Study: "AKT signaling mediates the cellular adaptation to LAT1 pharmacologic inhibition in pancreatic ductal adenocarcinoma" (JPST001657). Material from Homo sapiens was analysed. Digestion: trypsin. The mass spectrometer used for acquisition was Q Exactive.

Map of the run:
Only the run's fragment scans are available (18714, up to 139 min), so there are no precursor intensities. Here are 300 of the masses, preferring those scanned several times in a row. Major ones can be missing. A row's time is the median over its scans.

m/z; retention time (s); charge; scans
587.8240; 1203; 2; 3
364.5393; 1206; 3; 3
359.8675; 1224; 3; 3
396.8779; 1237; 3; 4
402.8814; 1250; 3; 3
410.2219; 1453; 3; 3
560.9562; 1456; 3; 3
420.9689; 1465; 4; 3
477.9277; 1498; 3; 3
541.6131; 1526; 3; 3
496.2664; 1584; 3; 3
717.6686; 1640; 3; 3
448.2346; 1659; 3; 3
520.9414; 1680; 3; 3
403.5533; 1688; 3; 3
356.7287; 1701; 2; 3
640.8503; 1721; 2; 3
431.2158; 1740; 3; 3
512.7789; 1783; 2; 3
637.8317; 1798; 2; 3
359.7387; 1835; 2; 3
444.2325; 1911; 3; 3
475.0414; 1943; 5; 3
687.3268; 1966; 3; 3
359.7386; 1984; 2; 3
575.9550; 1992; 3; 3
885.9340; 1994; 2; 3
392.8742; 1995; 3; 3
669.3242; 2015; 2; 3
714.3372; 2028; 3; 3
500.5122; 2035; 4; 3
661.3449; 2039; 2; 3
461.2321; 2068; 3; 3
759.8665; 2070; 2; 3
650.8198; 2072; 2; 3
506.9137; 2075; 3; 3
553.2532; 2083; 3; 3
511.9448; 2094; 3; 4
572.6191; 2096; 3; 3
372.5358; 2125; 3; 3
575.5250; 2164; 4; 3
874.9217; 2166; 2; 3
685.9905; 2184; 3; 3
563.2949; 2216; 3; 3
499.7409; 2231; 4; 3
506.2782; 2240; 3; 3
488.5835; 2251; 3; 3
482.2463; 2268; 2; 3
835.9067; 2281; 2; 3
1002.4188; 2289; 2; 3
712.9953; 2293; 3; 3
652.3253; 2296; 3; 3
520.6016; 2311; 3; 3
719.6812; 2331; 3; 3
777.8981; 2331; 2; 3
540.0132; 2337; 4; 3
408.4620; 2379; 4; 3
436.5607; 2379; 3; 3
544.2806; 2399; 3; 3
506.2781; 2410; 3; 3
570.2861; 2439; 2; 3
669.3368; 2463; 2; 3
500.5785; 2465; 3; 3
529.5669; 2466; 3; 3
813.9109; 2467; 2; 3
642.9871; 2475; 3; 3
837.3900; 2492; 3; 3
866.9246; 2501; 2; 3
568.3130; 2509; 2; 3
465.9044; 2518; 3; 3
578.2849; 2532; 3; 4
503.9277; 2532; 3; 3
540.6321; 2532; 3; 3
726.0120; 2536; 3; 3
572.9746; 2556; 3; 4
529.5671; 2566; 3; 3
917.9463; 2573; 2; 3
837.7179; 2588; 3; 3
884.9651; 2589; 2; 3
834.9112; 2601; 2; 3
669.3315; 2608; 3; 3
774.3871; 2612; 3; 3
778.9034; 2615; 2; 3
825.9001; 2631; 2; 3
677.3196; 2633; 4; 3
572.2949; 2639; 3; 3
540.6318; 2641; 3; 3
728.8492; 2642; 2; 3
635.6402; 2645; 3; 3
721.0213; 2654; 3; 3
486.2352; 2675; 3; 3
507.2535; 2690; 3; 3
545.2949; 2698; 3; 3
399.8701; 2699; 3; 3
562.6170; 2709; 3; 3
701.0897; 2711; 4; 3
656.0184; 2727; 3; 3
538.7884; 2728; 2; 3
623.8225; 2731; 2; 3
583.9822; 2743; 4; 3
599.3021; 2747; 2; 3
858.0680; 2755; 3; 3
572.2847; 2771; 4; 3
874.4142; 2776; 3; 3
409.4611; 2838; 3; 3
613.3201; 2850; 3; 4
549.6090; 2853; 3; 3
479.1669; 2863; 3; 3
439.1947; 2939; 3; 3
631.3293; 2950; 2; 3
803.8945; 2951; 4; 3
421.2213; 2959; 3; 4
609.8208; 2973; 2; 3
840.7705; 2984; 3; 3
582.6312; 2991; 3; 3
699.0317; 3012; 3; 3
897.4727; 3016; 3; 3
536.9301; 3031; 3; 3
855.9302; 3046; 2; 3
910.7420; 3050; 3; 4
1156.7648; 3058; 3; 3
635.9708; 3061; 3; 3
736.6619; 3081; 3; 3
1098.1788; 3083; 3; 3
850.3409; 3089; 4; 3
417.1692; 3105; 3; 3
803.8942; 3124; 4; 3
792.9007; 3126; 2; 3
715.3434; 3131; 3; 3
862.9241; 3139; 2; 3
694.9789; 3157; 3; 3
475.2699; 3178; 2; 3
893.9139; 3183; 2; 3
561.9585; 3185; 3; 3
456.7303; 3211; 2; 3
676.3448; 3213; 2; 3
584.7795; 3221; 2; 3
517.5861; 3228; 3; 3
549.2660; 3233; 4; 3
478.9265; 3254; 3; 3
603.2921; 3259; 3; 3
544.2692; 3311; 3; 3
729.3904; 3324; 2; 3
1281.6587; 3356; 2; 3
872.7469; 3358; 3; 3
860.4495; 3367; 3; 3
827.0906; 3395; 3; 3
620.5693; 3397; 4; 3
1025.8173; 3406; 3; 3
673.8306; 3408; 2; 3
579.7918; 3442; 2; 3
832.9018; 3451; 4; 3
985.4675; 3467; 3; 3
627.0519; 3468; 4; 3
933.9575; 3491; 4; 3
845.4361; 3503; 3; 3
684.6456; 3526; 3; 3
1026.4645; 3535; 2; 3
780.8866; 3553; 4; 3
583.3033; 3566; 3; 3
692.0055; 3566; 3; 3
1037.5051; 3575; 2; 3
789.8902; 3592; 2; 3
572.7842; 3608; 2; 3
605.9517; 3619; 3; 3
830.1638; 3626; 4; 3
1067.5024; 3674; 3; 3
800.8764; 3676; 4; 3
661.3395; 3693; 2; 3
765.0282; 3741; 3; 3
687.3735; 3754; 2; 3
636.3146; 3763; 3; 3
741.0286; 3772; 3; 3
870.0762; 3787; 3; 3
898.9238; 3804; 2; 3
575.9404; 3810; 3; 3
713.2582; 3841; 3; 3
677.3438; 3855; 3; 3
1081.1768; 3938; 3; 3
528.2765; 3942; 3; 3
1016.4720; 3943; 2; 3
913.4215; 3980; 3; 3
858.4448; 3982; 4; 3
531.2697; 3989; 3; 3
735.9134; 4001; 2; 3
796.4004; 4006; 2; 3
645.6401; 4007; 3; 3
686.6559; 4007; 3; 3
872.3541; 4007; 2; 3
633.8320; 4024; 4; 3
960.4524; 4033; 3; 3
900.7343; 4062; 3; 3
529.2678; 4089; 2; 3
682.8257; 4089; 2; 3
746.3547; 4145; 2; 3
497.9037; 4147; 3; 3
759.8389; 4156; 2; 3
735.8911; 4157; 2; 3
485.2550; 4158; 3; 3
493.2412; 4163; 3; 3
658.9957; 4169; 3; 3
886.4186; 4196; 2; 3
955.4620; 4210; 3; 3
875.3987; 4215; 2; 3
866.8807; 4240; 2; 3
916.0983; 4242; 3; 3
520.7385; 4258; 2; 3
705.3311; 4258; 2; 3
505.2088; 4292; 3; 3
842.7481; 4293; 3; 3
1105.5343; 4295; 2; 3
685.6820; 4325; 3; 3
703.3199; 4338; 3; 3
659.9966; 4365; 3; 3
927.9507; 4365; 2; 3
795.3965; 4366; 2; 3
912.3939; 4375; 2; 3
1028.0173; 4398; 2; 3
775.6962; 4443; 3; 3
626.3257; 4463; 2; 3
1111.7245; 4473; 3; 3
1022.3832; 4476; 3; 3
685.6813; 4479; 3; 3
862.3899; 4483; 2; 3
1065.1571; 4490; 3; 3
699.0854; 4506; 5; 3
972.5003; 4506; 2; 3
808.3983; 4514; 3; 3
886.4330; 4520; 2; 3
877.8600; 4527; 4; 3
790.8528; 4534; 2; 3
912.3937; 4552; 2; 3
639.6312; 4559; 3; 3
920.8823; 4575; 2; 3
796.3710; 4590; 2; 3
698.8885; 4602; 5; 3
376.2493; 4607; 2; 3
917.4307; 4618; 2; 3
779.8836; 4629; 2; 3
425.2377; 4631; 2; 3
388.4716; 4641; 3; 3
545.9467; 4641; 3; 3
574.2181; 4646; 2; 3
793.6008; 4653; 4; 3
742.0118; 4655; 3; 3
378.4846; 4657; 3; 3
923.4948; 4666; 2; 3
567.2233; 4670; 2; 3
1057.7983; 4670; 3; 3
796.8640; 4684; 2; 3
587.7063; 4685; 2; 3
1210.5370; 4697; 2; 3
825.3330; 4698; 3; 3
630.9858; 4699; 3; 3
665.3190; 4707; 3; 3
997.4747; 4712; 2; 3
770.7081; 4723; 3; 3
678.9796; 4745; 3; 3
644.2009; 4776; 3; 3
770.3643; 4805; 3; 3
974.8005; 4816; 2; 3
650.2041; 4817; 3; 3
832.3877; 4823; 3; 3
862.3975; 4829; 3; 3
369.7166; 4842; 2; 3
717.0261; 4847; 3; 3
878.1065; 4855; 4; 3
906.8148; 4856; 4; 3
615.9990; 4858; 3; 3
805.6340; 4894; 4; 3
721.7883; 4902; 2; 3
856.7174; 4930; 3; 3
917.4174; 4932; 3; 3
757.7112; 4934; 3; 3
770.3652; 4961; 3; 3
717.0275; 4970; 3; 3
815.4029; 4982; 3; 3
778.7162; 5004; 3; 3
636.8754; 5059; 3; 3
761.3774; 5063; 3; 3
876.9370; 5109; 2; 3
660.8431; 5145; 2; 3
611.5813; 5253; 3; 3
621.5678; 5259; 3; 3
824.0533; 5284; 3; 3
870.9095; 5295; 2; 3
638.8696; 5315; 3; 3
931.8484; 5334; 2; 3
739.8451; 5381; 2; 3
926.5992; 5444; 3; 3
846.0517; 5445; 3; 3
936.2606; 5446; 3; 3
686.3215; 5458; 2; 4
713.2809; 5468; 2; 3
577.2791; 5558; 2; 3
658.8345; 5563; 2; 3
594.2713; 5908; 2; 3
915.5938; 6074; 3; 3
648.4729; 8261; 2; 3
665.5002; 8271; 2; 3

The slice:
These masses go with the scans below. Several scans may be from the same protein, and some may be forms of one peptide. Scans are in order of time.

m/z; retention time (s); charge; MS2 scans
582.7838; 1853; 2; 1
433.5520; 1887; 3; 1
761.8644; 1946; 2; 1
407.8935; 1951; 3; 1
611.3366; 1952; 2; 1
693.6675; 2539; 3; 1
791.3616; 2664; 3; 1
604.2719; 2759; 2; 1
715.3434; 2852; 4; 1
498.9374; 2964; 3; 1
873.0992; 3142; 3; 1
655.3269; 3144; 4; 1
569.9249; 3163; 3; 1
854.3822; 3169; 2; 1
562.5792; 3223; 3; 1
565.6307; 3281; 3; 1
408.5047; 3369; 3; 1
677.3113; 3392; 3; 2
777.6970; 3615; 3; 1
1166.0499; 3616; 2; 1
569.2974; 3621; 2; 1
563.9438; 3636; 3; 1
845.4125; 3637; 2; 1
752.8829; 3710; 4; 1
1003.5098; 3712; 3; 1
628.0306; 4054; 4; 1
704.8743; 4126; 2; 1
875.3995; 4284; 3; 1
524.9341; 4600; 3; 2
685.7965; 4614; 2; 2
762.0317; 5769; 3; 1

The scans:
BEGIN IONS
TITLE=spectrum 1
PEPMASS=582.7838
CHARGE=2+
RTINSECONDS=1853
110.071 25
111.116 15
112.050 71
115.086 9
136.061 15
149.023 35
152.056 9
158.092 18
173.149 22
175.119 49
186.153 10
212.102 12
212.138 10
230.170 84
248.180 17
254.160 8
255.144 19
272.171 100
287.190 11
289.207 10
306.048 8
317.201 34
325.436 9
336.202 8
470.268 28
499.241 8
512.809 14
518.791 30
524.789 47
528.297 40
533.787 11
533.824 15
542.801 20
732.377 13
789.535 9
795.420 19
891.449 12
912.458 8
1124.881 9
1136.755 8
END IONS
Peak labels:
y1-NH3+	158.092
y1+	175.119
intact tag	230.170
y2-H2O+	254.160
y2-NH3+	255.144
y2+	272.171
a1+	289.207
b1+	317.201
b3+	528.297
precursor-H3PO4++	533.787
b6-H3PO4+	795.420
ID: [TMT6plex]-SPNPST[Phospho]PR
Confidence: 90%
Alternatives: [TMT6plex]-SPNPS[Phospho]TPR - 5%
From: Ribosomal L1 domain-containing protein 1 (RSL1D1, O76021)

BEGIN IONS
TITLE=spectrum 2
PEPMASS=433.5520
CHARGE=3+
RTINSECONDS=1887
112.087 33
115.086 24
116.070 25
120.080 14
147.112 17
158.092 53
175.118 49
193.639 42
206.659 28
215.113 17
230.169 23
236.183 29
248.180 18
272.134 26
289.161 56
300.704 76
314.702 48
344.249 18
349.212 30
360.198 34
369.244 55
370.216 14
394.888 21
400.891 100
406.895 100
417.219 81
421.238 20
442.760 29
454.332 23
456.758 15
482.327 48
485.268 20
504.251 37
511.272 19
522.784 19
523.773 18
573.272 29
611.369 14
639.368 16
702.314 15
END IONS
Peak labels:
immonium R-NH3	112.087
y1-NH3+	158.092
y1+	175.118
b1++	193.639
y2-NH3+	215.113
intact tag	230.169
y3-NH3+	272.134
y3+	289.161
b3++	314.702
b4-H3PO4++	349.212
y4+	360.198
precursor-H3PO4+++	400.891
y5+	417.219
b6-H3PO4++	421.238
b7-H3PO4++	456.758
b2-NH3+	482.327
b8-H3PO4++	485.268
y6+	504.251
y7-H3PO4+	573.272
b3-NH3+	611.369
y8-H3PO4+	702.314
ID: [TMT6plex]-RLES[Phospho]SGAGGR
Confidence: 99%
From: Myeloid leukemia factor 2 (MLF2, Q15773)

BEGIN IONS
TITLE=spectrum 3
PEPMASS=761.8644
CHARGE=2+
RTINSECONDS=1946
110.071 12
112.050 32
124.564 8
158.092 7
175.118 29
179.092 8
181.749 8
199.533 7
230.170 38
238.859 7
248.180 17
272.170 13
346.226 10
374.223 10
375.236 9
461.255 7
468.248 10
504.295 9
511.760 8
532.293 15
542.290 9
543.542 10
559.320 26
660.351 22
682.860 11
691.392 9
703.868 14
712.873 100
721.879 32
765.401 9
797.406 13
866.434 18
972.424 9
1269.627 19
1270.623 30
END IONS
Peak labels:
immonium H	110.071
y1-NH3+	158.092
y1+	175.118
intact tag	230.170
a2+	346.226
b2+	374.223
y3+	375.236
b3+	461.255
a4+	504.295
b4+	532.293
y5-NH3+	542.290
y5+	559.320
b5+	660.351
precursor-H3PO4++	712.873
y7-H3PO4+	765.401
b6+	797.406
b7-H3PO4+	866.434
ID: [TMT6plex]-GSSAQHS[Phospho]PSSLR
Confidence: 99%
From: Endonuclease/exonuclease/phosphatase family domain-containing protein 1 (EEPD1, Q7L9B9)

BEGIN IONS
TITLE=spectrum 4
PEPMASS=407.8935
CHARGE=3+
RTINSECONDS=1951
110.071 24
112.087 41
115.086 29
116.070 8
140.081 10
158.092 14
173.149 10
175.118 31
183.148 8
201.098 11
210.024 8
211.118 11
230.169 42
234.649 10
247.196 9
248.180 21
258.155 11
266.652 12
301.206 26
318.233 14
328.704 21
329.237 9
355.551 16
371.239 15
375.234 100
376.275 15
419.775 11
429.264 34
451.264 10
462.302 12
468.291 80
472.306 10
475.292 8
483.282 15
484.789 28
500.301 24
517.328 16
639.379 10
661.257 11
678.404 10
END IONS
Peak labels:
immonium R-NH3	112.087
y1-NH3+	158.092
y1+	175.118
intact tag	230.169
y4-H3PO4++	234.649
y2-H3PO4+	258.155
b1+	301.206
b4++	328.704
y3-H3PO4+	371.239
precursor-H3PO4+++	375.234
b2+	429.264
y4-H3PO4+	468.291
a3+	472.306
b7-H3PO4++	475.292
b3+	500.301
b4-NH3+	639.379
ID: [TMT6plex]-AQARPLT[Phospho]R
Confidence: 99%
From: Pleckstrin homology-like domain family B member 2 (PHLDB2, Q86SQ0)

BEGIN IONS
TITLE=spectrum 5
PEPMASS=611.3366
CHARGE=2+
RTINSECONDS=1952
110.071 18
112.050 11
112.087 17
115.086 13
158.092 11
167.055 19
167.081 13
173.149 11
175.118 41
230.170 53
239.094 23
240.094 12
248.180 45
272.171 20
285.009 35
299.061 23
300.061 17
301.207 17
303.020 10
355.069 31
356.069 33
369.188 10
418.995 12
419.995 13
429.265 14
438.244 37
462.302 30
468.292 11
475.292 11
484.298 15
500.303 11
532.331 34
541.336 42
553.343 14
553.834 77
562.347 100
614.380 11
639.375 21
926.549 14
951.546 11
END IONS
Same neutral mass as scan 4, in a different charge state and at about the same time. Recurring here: that scan's b1+, b2+, b3+ and y1+.
Peak labels:
immonium R-NH3	112.087
y1-NH3+	158.092
y1+	175.118
intact tag	230.170
b1+	301.207
b2+	429.265
y4-H3PO4+	468.292
b7-H3PO4++	475.292
b3+	500.303
precursor-H3PO4++	562.347
b4-NH3+	639.375
ID: [TMT6plex]-AQARPLT[Phospho]R
Confidence: 99%
From: Pleckstrin homology-like domain family B member 2 (PHLDB2, Q86SQ0)

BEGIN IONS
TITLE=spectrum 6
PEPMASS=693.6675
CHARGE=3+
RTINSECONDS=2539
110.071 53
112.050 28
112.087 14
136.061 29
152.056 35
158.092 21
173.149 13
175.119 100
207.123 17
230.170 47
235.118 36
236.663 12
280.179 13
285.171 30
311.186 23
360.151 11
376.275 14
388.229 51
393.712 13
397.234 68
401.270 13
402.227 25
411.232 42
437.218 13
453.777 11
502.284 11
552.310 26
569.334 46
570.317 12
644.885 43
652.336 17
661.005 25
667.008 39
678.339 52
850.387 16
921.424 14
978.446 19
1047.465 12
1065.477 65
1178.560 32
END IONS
Peak labels:
immonium H	110.071
immonium R-NH3	112.087
y1-NH3+	158.092
y1+	175.119
internal PH-CO	207.123
intact tag	230.170
internal PH	235.118
b4-H3PO4++	285.171
y3-NH3+	360.151
b6-H3PO4++	402.227
b8-H3PO4++	502.284
b4-H3PO4+	569.334
b12-H3PO4++	652.336
precursor-H3PO4+++	661.005
y6+	678.339
y8+	850.387
y9+	921.424
y10+	978.446
y11-H2O+	1047.465
y11+	1065.477
y12+	1178.560
ID: [TMT6plex]-GRGS[Phospho]PHLSGAGDTSISDR
Confidence: 90%
From: Coiled-coil domain-containing protein 9 (CCDC9, Q9Y3X0)

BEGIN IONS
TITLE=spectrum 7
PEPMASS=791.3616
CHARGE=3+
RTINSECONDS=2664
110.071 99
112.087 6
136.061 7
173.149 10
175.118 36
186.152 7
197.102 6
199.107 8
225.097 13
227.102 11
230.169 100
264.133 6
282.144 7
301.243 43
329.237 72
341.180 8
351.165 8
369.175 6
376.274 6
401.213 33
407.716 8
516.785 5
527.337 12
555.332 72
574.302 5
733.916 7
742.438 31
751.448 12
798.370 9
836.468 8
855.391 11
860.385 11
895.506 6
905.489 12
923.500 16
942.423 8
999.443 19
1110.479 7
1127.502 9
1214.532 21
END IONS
Peak labels:
immonium H	110.071
immonium R-NH3	112.087
y1+	175.118
internal SH-CO	197.102
internal PE-CO	199.107
internal SH	225.097
internal PE	227.102
intact tag	230.169
y5-H3PO4++	264.133
internal PPS	282.144
a1+	301.243
b1+	329.237
y7-H3PO4++	351.165
internal PPSS	369.175
y3+	401.213
a3+	527.337
b3+	555.332
b9++	574.302
y8-H3PO4+	798.370
b6+	836.468
y9-H3PO4+	855.391
y18-H3PO4++	860.385
a7+	895.506
b7-H2O+	905.489
b7+	923.500
y10-H3PO4+	942.423
y11-H3PO4+	999.443
y12-H3PO4+	1127.502
y13-H3PO4+	1214.532
ID: [TMT6plex]-VPEPPSSHSQGSGPSSGS[Phospho]PER
Confidence: 65%
Alternatives: [TMT6plex]-VPEPPSSHSQGSGPSS[Phospho]GSPER - 15%; [TMT6plex]-VPEPPSSHSQGSGPS[Phospho]SGSPER - 15%
From: Centrobin (CNTROB, Q8N137)

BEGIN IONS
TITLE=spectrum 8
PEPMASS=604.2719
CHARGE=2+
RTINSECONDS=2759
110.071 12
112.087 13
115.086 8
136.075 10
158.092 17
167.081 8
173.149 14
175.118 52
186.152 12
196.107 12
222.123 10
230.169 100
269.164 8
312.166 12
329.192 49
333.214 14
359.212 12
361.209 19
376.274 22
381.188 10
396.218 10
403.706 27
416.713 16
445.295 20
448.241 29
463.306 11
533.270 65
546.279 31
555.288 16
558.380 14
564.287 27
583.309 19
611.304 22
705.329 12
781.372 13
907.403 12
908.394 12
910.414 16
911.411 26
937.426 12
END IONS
Peak labels:
immonium R-NH3	112.087
immonium Y	136.075
y1-NH3+	158.092
y1+	175.118
intact tag	230.169
y3-NH3+	312.166
y3+	329.192
a1+	333.214
b1+	361.209
b2+	448.241
a3+	583.309
b3+	611.304
b5-H3PO4+	781.372
ID: [TMT6plex]-MSYTS[Phospho]PGR
Confidence: 95%
From: Adenomatous polyposis coli protein (APC, P25054)

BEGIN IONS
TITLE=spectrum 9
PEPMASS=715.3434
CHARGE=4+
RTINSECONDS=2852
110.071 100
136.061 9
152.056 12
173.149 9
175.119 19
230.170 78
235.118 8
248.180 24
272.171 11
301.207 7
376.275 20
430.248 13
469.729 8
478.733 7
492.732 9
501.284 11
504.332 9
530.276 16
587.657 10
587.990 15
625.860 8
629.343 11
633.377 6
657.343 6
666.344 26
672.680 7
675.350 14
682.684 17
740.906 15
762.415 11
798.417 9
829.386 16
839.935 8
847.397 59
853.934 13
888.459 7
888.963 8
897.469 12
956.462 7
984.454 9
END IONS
Peak labels:
immonium H	110.071
intact tag	230.170
internal HP	235.118
b1+	301.207
y1+	376.275
b2+	430.248
b8++	492.732
b3+	501.284
y2+	504.332
y6++	625.860
y3+	633.377
b5-H2O+	657.343
b5+	675.350
y8++	740.906
y4+	762.415
y9++	798.417
b7-H2O+	829.386
y10-H3PO4++	839.935
b7+	847.397
y11-H3PO4++	888.459
y11-H3PO4++ iso1	888.963
a8+	956.462
b8+	984.454
ID: [TMT6plex]-AEASSGDHPT[Phospho]DTEMK[TMT6plex]EEQK[TMT6plex] with an M+1 precursor
Confidence: 98%
From: Peptidyl-prolyl cis-trans isomerase FKBP4 (FKBP4, Q02790)

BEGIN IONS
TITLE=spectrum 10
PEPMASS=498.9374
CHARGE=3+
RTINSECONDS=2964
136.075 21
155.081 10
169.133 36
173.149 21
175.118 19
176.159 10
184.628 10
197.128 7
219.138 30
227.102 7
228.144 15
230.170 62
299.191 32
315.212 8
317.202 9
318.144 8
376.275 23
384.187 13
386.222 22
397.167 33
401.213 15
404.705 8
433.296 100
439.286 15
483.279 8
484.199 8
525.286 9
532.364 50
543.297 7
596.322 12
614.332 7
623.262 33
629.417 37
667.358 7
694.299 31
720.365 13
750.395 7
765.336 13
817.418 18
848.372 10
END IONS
Peak labels:
internal PV-CO	169.133
internal PV	197.128
internal PE	227.102
intact tag	230.170
y4++	315.212
y1+	376.275
b1+	397.167
y2+	433.296
b3-H3PO4+	525.286
y3+	532.364
b4-H3PO4+	596.322
b3+	623.262
y4+	629.417
b5-H3PO4+	667.358
b4+	694.299
b5+	765.336
b6-H2O+	848.372
ID: [TMT6plex]-S[Phospho]PEAATPVGK[TMT6plex]
Confidence: 99%
From: Protein TASOR 2 (TASOR2, Q5VWN6)

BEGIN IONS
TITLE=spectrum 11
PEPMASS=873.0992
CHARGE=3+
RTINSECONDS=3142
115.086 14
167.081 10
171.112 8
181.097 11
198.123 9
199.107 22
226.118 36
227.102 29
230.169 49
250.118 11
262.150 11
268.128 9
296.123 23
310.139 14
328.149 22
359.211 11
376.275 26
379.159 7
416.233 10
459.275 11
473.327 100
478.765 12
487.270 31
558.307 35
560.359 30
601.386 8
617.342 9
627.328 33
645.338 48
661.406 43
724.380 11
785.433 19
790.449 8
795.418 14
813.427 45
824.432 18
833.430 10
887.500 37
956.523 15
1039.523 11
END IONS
Peak labels:
internal TP-CO	171.112
internal TP-H2O	181.097
internal PQ-CO	198.123
internal TP	199.107
internal PQ	226.118
internal PE	227.102
intact tag	230.169
internal PET-H2O	310.139
internal PET	328.149
b1+	359.211
y1+	376.275
b2+	416.233
a3+	459.275
y2+	473.327
y7-H3PO4++	478.765
b3+	487.270
b4+	558.307
y3+	560.359
a5+	617.342
b5-H2O+	627.328
b5+	645.338
y4+	661.406
b6-H2O+	724.380
a7+	785.433
y5+	790.449
b7-H2O+	795.418
b7+	813.427
y6+	887.500
y7-H3PO4+	956.523
b9+	1039.523
ID: [TMT6plex]-EGAASPAPETPQPTS[Phospho]PETSPK[TMT6plex]
Confidence: 95%
From: Coiled-coil domain-containing protein 9 (CCDC9, Q9Y3X0)

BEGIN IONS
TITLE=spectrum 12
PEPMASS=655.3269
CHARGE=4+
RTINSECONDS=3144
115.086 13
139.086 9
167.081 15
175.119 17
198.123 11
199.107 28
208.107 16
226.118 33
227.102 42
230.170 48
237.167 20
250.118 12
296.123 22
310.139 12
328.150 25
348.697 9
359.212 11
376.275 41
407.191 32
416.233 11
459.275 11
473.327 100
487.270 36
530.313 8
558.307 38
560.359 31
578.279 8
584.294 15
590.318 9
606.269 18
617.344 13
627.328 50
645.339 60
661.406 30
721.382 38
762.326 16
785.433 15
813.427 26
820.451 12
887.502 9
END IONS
Peak labels:
internal PQ-CO	198.123
internal TP	199.107
internal PQ	226.118
internal PE	227.102
intact tag	230.170
y2++	237.167
internal PET-H2O	310.139
internal PET	328.150
b1+	359.212
y1+	376.275
b2+	416.233
a3+	459.275
y2+	473.327
b3+	487.270
a4+	530.313
b4+	558.307
y3+	560.359
y8++	578.279
a5+	617.344
b5-H2O+	627.328
b5+	645.339
y4+	661.406
a7+	785.433
b7+	813.427
y6+	887.502
ID: [TMT6plex]-EGAASPAPETPQPTS[Phospho]PETSPK[TMT6plex] with an M+1 precursor
Confidence: 55%
Alternatives: [TMT6plex]-EGAASPAPET[Phospho]PQPTSPETSPK[TMT6plex] with an M+1 precursor - 30%; [TMT6plex]-EGAASPAPETPQPT[Phospho]SPETSPK[TMT6plex] with an M+1 precursor - 10%
From: Coiled-coil domain-containing protein 9 (CCDC9, Q9Y3X0)

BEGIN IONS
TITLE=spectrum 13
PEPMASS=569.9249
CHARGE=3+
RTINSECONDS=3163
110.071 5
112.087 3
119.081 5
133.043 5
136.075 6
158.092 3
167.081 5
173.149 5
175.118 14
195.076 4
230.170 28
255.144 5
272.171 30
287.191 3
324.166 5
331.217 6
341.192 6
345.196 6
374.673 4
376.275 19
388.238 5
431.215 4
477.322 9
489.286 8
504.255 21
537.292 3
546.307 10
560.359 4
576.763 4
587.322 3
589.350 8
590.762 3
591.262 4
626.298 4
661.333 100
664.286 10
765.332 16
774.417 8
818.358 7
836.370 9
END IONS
Peak labels:
immonium R-NH3	112.087
immonium C(cam)	133.043
immonium Y	136.075
y1-NH3+	158.092
y1+	175.118
intact tag	230.170
y2-NH3+	255.144
y2+	272.171
b1+	331.217
y3-H3PO4+	341.192
b2+	388.238
b3+	489.286
y4-H3PO4+	504.255
b4+	546.307
b5+	661.333
y5-H3PO4+	664.286
y6-H3PO4+	765.332
b6+	774.417
y7-H3PO4+	836.370
ID: [TMT6plex]-TGTGDIATC[Carbamidomethyl]YS[Phospho]PR
Confidence: 99%
From: Rho guanine nucleotide exchange factor 12 (ARHGEF12, Q9NZN5)

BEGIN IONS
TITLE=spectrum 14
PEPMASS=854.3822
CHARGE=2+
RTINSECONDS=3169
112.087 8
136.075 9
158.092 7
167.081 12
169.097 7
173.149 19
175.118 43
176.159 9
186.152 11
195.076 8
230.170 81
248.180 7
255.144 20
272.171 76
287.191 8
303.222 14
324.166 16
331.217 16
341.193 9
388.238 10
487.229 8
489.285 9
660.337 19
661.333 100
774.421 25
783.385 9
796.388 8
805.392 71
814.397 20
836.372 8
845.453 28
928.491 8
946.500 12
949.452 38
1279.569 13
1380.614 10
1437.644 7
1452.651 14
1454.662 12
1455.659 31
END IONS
Same neutral mass as scan 13, in a different charge state and at about the same time. The peaks in common include scan 13's b1+, b2+, b3+, b5+, b6+, y1+ and y2+.
Peak labels:
immonium R-NH3	112.087
immonium Y	136.075
y1-NH3+	158.092
y1+	175.118
intact tag	230.170
y2-NH3+	255.144
y2+	272.171
a1+	303.222
b1+	331.217
y3-H3PO4+	341.193
b2+	388.238
b3+	489.285
b5+	661.333
b6+	774.421
precursor-H3PO4++	805.392
y7-H3PO4+	836.372
b7+	845.453
b8-H2O+	928.491
b8+	946.500
y8-H3PO4+	949.452
y12-H3PO4+	1279.569
ID: [TMT6plex]-TGTGDIATC[Carbamidomethyl]YS[Phospho]PR
Confidence: 99%
From: Rho guanine nucleotide exchange factor 12 (ARHGEF12, Q9NZN5)

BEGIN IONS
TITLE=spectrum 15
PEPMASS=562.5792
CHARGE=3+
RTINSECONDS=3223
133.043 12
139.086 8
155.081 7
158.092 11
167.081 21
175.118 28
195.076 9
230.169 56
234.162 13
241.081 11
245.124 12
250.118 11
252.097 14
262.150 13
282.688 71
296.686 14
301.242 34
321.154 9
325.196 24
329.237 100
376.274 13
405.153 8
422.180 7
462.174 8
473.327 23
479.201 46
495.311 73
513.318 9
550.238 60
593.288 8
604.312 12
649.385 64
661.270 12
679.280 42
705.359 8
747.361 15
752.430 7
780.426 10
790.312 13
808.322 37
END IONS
Peak labels:
immonium C(cam)	133.043
internal PG	155.081
y1-NH3+	158.092
y1+	175.118
intact tag	230.169
y2-NH3+	245.124
y2+	262.150
a1+	301.242
b1+	329.237
y3-NH3+	405.153
y3+	422.180
y4-NH3+	462.174
y4+	479.201
b3-H3PO4+	495.311
y5+	550.238
b3+	593.288
b5-H3PO4+	649.385
y6-H2O+	661.270
y6+	679.280
b5+	747.361
b6-H3PO4+	780.426
y7-H2O+	790.312
y7+	808.322
ID: [TMT6plex]-VPS[Phospho]PGMEEAGC[Carbamidomethyl]SR
Confidence: 99%
From: BRCA1-A complex subunit RAP80 (UIMC1, Q96RL1)

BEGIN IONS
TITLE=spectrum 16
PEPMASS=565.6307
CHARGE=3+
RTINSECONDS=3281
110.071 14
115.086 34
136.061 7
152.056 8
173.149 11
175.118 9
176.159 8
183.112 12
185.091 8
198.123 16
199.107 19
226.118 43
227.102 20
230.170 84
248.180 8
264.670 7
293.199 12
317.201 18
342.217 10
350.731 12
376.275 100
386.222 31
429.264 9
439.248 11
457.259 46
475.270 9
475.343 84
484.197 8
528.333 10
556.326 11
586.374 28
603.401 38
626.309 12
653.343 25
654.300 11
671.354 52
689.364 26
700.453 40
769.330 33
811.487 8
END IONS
Peak labels:
internal PQ-CO	198.123
internal PE-CO	199.107
internal PQ	226.118
internal PE	227.102
intact tag	230.170
b1+	317.201
y4-NH3++	342.217
y4++	350.731
y1+	376.275
b2-H3PO4+	386.222
b3-H3PO4+	457.259
y2+	475.343
b2+	484.197
b4-H3PO4+	556.326
y3-NH3+	586.374
y3+	603.401
a4+	626.309
b4+	654.300
b5-H3PO4+	671.354
y4+	700.453
b5+	769.330
y5-H2O+	811.487
ID: [TMT6plex]-SS[Phospho]AVDPEPQVK[TMT6plex]
Confidence: 98%
From: Heterochromatin protein 1-binding protein 3 (HP1BP3, Q5SSJ5)

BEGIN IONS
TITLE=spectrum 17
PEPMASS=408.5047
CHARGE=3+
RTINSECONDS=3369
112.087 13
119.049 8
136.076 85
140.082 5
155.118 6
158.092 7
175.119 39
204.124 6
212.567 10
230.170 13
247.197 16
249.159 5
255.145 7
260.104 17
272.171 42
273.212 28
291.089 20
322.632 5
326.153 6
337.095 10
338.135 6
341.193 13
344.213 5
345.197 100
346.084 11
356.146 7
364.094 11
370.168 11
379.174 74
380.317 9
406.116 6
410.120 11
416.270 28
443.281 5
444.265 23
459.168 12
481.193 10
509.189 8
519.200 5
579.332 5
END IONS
Peak labels: none
ID: unassigned

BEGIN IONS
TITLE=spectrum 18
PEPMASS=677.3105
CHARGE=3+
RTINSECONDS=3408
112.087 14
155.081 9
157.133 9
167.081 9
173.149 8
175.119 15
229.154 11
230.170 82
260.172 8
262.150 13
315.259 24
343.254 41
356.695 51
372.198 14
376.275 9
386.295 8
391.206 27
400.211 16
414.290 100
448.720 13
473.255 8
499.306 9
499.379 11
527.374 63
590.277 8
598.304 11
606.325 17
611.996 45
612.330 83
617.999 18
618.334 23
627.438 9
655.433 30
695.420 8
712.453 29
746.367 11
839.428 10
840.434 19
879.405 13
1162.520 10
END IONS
Peak labels:
immonium R-NH3	112.087
internal GP	155.081
y1+	175.119
intact tag	230.170
y2+	262.150
a1+	315.259
b1+	343.254
y6-H3PO4++	356.695
y3-H2O+	372.198
a2+	386.295
b2+	414.290
a3+	499.379
b3+	527.374
a4+	627.438
b4+	655.433
b5+	712.453
ID: [TMT6plex]-LAIQGPEDS[Phospho]PS[Phospho]RQSR
Confidence: 75%
Alternatives: [TMT6plex]-LAIQGPEDS[Phospho]PSRQS[Phospho]R - 15%
From: Myeloid leukemia factor 2 (MLF2, Q15773)

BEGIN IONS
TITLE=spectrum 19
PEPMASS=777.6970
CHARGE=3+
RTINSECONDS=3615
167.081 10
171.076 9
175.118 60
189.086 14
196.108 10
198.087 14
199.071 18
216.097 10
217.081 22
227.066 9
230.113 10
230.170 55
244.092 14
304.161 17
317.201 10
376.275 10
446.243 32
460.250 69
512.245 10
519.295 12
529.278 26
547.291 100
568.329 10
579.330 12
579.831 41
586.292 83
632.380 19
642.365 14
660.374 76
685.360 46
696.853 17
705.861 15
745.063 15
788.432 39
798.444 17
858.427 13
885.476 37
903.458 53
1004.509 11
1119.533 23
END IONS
Peak labels:
internal ST-H2O	171.076
y1+	175.118
internal ST	189.086
internal QS-H2O	198.087
internal DT-H2O	199.071
internal QS	216.097
internal DT	217.081
internal TQ	230.113
intact tag	230.170
internal QD	244.092
b1+	317.201
b2+	446.243
y4+	460.250
a3+	519.295
b3-H2O+	529.278
b3+	547.291
y6-H3PO4+	586.292
a4+	632.380
b4-H2O+	642.365
b4+	660.374
y7-H3PO4+	685.360
b5+	788.432
y8-H3PO4+	798.444
y9-H3PO4+	885.476
b6+	903.458
b7+	1004.509
b8+	1119.533
ID: [TMT6plex]-SETIQDTDTQSLVGS[Phospho]PSTR
Confidence: 90%
From: Rho guanine nucleotide exchange factor 12 (ARHGEF12, Q9NZN5)

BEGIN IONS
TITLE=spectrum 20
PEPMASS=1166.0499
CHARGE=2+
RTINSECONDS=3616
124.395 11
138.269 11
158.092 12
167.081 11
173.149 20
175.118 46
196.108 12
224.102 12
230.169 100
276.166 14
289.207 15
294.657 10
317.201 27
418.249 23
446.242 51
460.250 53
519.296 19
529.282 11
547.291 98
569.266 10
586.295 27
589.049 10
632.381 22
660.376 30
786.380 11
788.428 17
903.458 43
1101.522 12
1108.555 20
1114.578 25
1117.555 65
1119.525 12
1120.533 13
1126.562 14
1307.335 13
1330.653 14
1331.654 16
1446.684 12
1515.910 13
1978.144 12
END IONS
Same neutral mass as scan 19, at another charge and at about the same time. Shared peaks include that scan's b2+, b3+, b4+, b5+, b6+, b8+, y1+ and y4+.
Peak labels:
y1-NH3+	158.092
y1+	175.118
intact tag	230.169
y2+	276.166
a1+	289.207
b1+	317.201
a2+	418.249
b2+	446.242
y4+	460.250
a3+	519.296
b3-H2O+	529.282
b3+	547.291
y6-H3PO4+	586.295
a4+	632.381
b4+	660.376
b5+	788.428
b6+	903.458
b8-H2O+	1101.522
y11-H3PO4+	1114.578
b8+	1119.525
b8+ iso1	1120.533
ID: [TMT6plex]-SETIQDTDTQSLVGS[Phospho]PSTR
Confidence: 98%
From: Rho guanine nucleotide exchange factor 12 (ARHGEF12, Q9NZN5)

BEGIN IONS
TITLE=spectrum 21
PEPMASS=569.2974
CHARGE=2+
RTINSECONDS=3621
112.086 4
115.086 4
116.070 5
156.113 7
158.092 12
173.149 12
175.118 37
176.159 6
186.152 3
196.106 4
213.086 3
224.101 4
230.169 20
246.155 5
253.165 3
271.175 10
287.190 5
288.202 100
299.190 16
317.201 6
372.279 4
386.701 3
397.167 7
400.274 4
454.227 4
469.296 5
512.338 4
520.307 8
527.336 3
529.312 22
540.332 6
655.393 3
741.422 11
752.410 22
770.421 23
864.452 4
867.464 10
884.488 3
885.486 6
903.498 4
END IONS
Peak labels:
immonium R-NH3	112.086
y1-NH3+	158.092
y1+	175.118
intact tag	230.169
y2-NH3+	271.175
y2+	288.202
b1+	397.167
internal PLQD	454.227
precursor-H3PO4++	520.307
y6+	741.422
b5-H3PO4+	752.410
ID: [TMT6plex]-S[Phospho]PLQDLR
Confidence: 65%
Alternatives: [TMT6plex]-GLS[Phospho]APDLR - 10%; other - 25%
From: Outer kinetochore KNL1 complex subunit KNL1 (KNL1, Q8NG31), if the peptide is right

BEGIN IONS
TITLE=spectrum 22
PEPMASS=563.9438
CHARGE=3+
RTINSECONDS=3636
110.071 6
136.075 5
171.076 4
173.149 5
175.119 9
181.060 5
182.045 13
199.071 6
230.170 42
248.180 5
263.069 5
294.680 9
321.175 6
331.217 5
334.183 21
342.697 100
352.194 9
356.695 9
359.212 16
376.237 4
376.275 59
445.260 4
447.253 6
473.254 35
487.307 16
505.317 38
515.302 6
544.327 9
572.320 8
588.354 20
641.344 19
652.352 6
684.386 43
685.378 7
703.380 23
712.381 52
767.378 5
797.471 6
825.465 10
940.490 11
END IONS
Peak labels:
intact tag	230.170
internal DM[Oxidation]	263.069
a1+	331.217
b1+	359.212
y1+	376.275
a2+	445.260
b2+	473.254
y2-H2O+	487.307
y2+	505.317
a3+	544.327
b3+	572.320
y3-CH4SO+	588.354
b4-H3PO4+	641.344
y3+	652.352
y4-CH4SO+	703.380
b5-H3PO4+	712.381
y4+	767.378
b6-H3PO4+	825.465
b7-H3PO4+	940.490
ID: [TMT6plex]-ENVS[Phospho]ALDM[Oxidation]EK[TMT6plex]
Confidence: 99%
From: Pinin (PNN, Q9H307)

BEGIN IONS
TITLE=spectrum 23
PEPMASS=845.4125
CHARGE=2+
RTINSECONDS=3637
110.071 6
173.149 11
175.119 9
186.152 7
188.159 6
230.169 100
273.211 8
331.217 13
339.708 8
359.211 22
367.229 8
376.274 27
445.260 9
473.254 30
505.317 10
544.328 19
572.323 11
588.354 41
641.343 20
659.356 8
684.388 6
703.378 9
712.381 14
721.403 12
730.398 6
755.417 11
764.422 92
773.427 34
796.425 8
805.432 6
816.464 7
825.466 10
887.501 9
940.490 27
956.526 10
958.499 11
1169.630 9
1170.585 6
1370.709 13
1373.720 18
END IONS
The same neutral mass as scan 22, in a different charge state and at about the same time. The peaks in common include that scan's b1+, b2+, b3+, y1+ and y2+.
Peak labels:
intact tag	230.169
a1+	331.217
b1+	359.211
y1+	376.274
a2+	445.260
b2+	473.254
y2+	505.317
a3+	544.328
b3+	572.323
y3-CH4SO+	588.354
b4-H3PO4+	641.343
y4-CH4SO+	703.378
b5-H3PO4+	712.381
precursor-H3PO4++	796.425
y5-CH4SO+	816.464
b6-H3PO4+	825.466
y6-CH4SO+	887.501
b7-H3PO4+	940.490
ID: [TMT6plex]-ENVS[Phospho]ALDM[Oxidation]EK[TMT6plex]
Confidence: 99%
From: Pinin (PNN, Q9H307)

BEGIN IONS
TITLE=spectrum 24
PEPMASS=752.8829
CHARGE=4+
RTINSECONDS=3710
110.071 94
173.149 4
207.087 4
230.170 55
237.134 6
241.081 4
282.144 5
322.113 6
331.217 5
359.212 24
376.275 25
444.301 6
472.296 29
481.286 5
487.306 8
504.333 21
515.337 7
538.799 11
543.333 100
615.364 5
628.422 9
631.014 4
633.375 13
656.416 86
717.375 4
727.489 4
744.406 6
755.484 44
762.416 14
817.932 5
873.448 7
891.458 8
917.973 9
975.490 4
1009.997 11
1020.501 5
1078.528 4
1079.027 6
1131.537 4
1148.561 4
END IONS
Peak labels:
immonium H	110.071
intact tag	230.170
internal VH	237.134
a1+	331.217
b1+	359.212
y1+	376.275
a2+	444.301
b2+	472.296
b7-H3PO4++	481.286
y2-NH3+	487.306
y2+	504.333
a3+	515.337
b8-H3PO4++	538.799
b3+	543.333
y3-H2O+	615.364
a4+	628.422
y3+	633.375
b4+	656.416
a5+	727.489
y4-H2O+	744.406
b5+	755.484
y4+	762.416
y9++	817.932
y5-H2O+	873.448
y5+	891.458
y11++	917.973
y12++	975.490
y13-H3PO4++	1009.997
y6+	1020.501
y14-H3PO4++	1078.528
y14-H3PO4++ iso1	1079.027
y7-NH3+	1131.537
y7+	1148.561
ID: [TMT6plex]-EIAIVHS[Phospho]DAEK[TMT6plex]EQEEEEQK[TMT6plex]
Confidence: 99%
From: Pinin (PNN, Q9H307)

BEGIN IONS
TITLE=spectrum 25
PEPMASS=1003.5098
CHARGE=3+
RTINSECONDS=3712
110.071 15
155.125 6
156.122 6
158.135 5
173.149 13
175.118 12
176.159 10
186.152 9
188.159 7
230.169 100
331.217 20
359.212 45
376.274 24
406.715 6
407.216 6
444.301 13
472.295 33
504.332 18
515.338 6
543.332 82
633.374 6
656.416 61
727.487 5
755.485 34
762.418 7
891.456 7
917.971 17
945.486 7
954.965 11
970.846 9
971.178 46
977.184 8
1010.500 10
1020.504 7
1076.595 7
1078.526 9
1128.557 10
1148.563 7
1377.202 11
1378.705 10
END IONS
The same neutral mass as scan 24, at another charge and at about the same time. The peaks in common include scan 24's y1+, y2+, y3+, y4+, y5+, y6+, y7+ and y11++.
Peak labels:
immonium H	110.071
intact tag	230.169
a1+	331.217
b1+	359.212
y1+	376.274
a2+	444.301
b2+	472.295
y2+	504.332
a3+	515.338
b3+	543.332
y3+	633.374
b4+	656.416
a5+	727.487
b5+	755.485
y4+	762.418
y5+	891.456
y11++	917.971
precursor-H3PO4+++	970.846
y6+	1020.504
b8-H3PO4+	1076.595
y14-H3PO4++	1078.526
y7+	1148.563
ID: [TMT6plex]-EIAIVHS[Phospho]DAEK[TMT6plex]EQEEEEQK[TMT6plex]
Confidence: 99%
From: Pinin (PNN, Q9H307)

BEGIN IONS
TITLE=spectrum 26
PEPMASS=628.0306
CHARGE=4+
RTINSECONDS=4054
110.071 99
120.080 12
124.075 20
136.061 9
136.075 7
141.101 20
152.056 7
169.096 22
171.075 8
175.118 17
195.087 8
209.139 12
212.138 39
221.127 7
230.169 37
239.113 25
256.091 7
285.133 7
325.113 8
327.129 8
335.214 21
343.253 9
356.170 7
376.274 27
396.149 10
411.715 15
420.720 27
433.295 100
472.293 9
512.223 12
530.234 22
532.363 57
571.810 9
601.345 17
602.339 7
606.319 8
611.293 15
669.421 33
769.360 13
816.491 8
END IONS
Peak labels: none
ID: not identified

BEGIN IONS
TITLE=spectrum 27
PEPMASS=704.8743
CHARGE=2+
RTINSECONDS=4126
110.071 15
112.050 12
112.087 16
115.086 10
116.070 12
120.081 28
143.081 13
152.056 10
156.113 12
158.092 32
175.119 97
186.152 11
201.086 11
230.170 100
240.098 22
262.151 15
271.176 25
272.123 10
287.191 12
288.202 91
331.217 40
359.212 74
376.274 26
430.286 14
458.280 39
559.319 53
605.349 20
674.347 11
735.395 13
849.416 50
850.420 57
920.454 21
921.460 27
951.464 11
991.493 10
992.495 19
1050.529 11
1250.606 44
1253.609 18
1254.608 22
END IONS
Peak labels: none
ID: unidentified

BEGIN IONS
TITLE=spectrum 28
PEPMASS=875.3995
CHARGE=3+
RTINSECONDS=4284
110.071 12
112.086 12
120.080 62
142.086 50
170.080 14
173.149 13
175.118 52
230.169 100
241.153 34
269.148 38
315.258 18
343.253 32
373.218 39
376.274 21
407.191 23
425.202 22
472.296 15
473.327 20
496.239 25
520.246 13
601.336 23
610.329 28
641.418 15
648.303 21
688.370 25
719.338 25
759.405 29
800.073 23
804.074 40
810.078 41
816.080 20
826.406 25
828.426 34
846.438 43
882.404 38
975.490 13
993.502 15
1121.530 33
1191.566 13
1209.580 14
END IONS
Peak labels:
immonium R-NH3	112.086
immonium F	120.080
y1+	175.118
intact tag	230.169
a1+	315.258
b1+	343.253
y3+	373.218
b2+	472.296
b3+	601.336
y6-H3PO4+	610.329
b4+	688.370
b5+	759.405
b6-H2O+	828.426
b6+	846.438
b7-H2O+	975.490
b7+	993.502
b9-H2O+	1191.566
b9+	1209.580
ID: [TMT6plex]-LEESASFESLS[Phospho]PSSRPAS[Phospho]PTR
Confidence: 50%
Alternatives: [TMT6plex]-LEESASFESLSPSS[Phospho]RPAS[Phospho]PTR - 25%; [TMT6plex]-LEESASFESLSPS[Phospho]SRPAS[Phospho]PTR - 20%
From: Adenomatous polyposis coli protein (APC, P25054)

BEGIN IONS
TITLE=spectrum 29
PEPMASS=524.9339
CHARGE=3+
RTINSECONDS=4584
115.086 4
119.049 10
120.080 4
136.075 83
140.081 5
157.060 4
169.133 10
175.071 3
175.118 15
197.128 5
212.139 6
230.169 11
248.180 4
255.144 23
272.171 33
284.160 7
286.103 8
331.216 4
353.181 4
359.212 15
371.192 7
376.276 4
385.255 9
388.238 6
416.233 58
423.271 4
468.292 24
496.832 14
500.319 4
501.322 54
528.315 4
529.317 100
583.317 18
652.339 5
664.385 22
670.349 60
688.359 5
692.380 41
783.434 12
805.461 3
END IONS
Peak labels:
immonium Y	136.075
y1+	175.118
intact tag	230.169
y2-NH3+	255.144
y2+	272.171
a1+	331.216
b1+	359.212
y3+	385.255
a2+	388.238
b2+	416.233
y4-H3PO4+	468.292
a3+	501.322
b3+	529.317
y5-H3PO4+	583.317
a4+	664.385
y6-H3PO4+	670.349
b4+	692.380
y7-H3PO4+	783.434
b5+	805.461
ID: [TMT6plex]-EGLYLSDT[Phospho]LPR
Confidence: 98%
From: Pleckstrin homology-like domain family B member 2 (PHLDB2, Q86SQ0)

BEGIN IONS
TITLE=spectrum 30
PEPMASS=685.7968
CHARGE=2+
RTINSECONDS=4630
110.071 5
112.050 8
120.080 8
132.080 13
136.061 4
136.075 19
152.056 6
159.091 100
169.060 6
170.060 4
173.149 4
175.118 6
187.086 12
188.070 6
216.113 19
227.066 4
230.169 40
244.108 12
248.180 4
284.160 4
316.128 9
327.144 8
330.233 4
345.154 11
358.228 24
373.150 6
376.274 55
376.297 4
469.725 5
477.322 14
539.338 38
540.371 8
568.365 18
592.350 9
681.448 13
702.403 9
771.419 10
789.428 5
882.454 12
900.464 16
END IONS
Peak labels:
immonium Y	136.075
immonium W	159.091
b2-H2O+	169.060
internal GW-CO	216.113
intact tag	230.169
internal GW	244.108
internal WE	316.128
a3+	345.154
b3+	373.150
y1+	376.274
y2+	539.338
y3+	702.403
y4-H3PO4+	771.419
y5-H3PO4+	900.464
ID: [Acetyl]-SGWES[Phospho]YYK[TMT6plex]
Confidence: 95%
From: X-ray repair cross-complementing protein 6 (XRCC6, P12956)

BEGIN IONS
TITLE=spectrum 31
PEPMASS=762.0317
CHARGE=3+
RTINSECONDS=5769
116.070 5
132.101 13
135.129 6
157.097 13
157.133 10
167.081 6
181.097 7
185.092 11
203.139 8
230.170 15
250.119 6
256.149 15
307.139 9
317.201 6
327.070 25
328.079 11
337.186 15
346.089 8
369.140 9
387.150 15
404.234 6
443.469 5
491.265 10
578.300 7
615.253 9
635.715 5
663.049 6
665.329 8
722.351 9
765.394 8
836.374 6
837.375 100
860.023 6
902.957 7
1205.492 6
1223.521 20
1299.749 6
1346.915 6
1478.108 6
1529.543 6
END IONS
Peak labels:
y1+	132.101
internal PS-CO	157.097
internal PS-H2O	167.081
internal PS	185.092
y2+	203.139
intact tag	230.170
b1+	317.201
internal DPSS	387.150
b2+	404.234
b3+	491.265
b4+	578.300
b5+	665.329
b6+	722.351
b7+	837.375
b11+	1223.521
ID: [TMT6plex]-SSSSSGDPSSDPLGS[Phospho]PTLLAL
Confidence: 85%
Alternatives: [TMT6plex]-SSSSSGDPSSDPLGSPT[Phospho]LLAL - 15%
From: Fos-related antigen 1 (FOSL1, P15407)

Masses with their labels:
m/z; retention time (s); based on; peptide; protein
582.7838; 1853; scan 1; [TMT6plex]-SPNPST[Phospho]PR (site uncertain); RSL1D1
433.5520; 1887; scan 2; [TMT6plex]-RLES[Phospho]SGAGGR; MLF2
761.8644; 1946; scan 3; [TMT6plex]-GSSAQHS[Phospho]PSSLR; EEPD1
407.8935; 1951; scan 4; [TMT6plex]-AQARPLT[Phospho]R; PHLDB2
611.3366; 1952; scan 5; [TMT6plex]-AQARPLT[Phospho]R; PHLDB2
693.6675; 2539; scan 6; [TMT6plex]-GRGS[Phospho]PHLSGAGDTSISDR; CCDC9
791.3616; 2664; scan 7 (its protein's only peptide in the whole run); [TMT6plex]-VPEPPSSHSQGSGPSSGS[Phospho]PER (site uncertain); CNTROB (rests on one peptide)
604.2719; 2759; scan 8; [TMT6plex]-MSYTS[Phospho]PGR; APC
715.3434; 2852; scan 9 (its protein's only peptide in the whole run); [TMT6plex]-AEASSGDHPT[Phospho]DTEMK[TMT6plex]EEQK[TMT6plex] with an M+1 precursor; FKBP4 (rests on one peptide)
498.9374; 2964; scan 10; [TMT6plex]-S[Phospho]PEAATPVGK[TMT6plex]; TASOR2
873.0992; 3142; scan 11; [TMT6plex]-EGAASPAPETPQPTS[Phospho]PETSPK[TMT6plex]; CCDC9
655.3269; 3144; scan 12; [TMT6plex]-EGAASPAPETPQPTS[Phospho]PETSPK[TMT6plex] with an M+1 precursor (site uncertain); CCDC9
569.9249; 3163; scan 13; [TMT6plex]-TGTGDIATC[Carbamidomethyl]YS[Phospho]PR; ARHGEF12
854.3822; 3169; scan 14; [TMT6plex]-TGTGDIATC[Carbamidomethyl]YS[Phospho]PR; ARHGEF12
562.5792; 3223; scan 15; [TMT6plex]-VPS[Phospho]PGMEEAGC[Carbamidomethyl]SR; UIMC1
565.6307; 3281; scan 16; [TMT6plex]-SS[Phospho]AVDPEPQVK[TMT6plex]; HP1BP3
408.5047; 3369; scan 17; no label; -
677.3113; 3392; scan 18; [TMT6plex]-LAIQGPEDS[Phospho]PS[Phospho]RQSR (site uncertain); MLF2
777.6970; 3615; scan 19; [TMT6plex]-SETIQDTDTQSLVGS[Phospho]PSTR; ARHGEF12
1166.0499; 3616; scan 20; [TMT6plex]-SETIQDTDTQSLVGS[Phospho]PSTR; ARHGEF12
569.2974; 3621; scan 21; [TMT6plex]-S[Phospho]PLQDLR (uncertain); KNL1, if the peptide is right
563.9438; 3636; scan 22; [TMT6plex]-ENVS[Phospho]ALDM[Oxidation]EK[TMT6plex]; PNN
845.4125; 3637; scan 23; [TMT6plex]-ENVS[Phospho]ALDM[Oxidation]EK[TMT6plex]; PNN
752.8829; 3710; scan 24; [TMT6plex]-EIAIVHS[Phospho]DAEK[TMT6plex]EQEEEEQK[TMT6plex]; PNN
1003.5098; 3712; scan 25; [TMT6plex]-EIAIVHS[Phospho]DAEK[TMT6plex]EQEEEEQK[TMT6plex]; PNN
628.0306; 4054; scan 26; no label; -
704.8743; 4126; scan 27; no label; -
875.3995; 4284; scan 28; [TMT6plex]-LEESASFESLS[Phospho]PSSRPAS[Phospho]PTR (site uncertain); APC
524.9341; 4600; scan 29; [TMT6plex]-EGLYLSDT[Phospho]LPR; PHLDB2
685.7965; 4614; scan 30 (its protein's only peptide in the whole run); [Acetyl]-SGWES[Phospho]YYK[TMT6plex]; XRCC6 (rests on one peptide)
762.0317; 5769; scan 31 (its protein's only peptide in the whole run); [TMT6plex]-SSSSSGDPSSDPLGS[Phospho]PTLLAL (site uncertain); FOSL1 (rests on one peptide)

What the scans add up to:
- Scans 2 and 18: 2 peptides of Myeloid leukemia factor 2 (MLF2, Q15773). These scans cover residues 213-222 and 230-244 of its 248 residues.
- Scans 4, 5 and 29: 2 peptides of Pleckstrin homology-like domain family B member 2 (PHLDB2, Q86SQ0). These scans cover residues 891-901 and 1104-1111 of its 1253 residues.
- Scans 6, 11 and 12: 2 peptides of Coiled-coil domain-containing protein 9 (CCDC9, Q9Y3X0). These scans cover residues 134-151 and 372-392 of its 531 residues.
- Scans 8 and 28: 2 peptides of Adenomatous polyposis coli protein (APC, P25054). These scans cover residues 2364-2371 and 2456-2476 of its 2843 residues.
- Scans 13, 14, 19 and 20: 2 peptides of Rho guanine nucleotide exchange factor 12 (ARHGEF12, Q9NZN5). These scans cover residues 327-345 and 1317-1329 of its 1544 residues.
- Scans 22, 23, 24 and 25: 2 peptides of Pinin (PNN, Q9H307). These scans cover residues 341-359 and 447-456 of its 717 residues.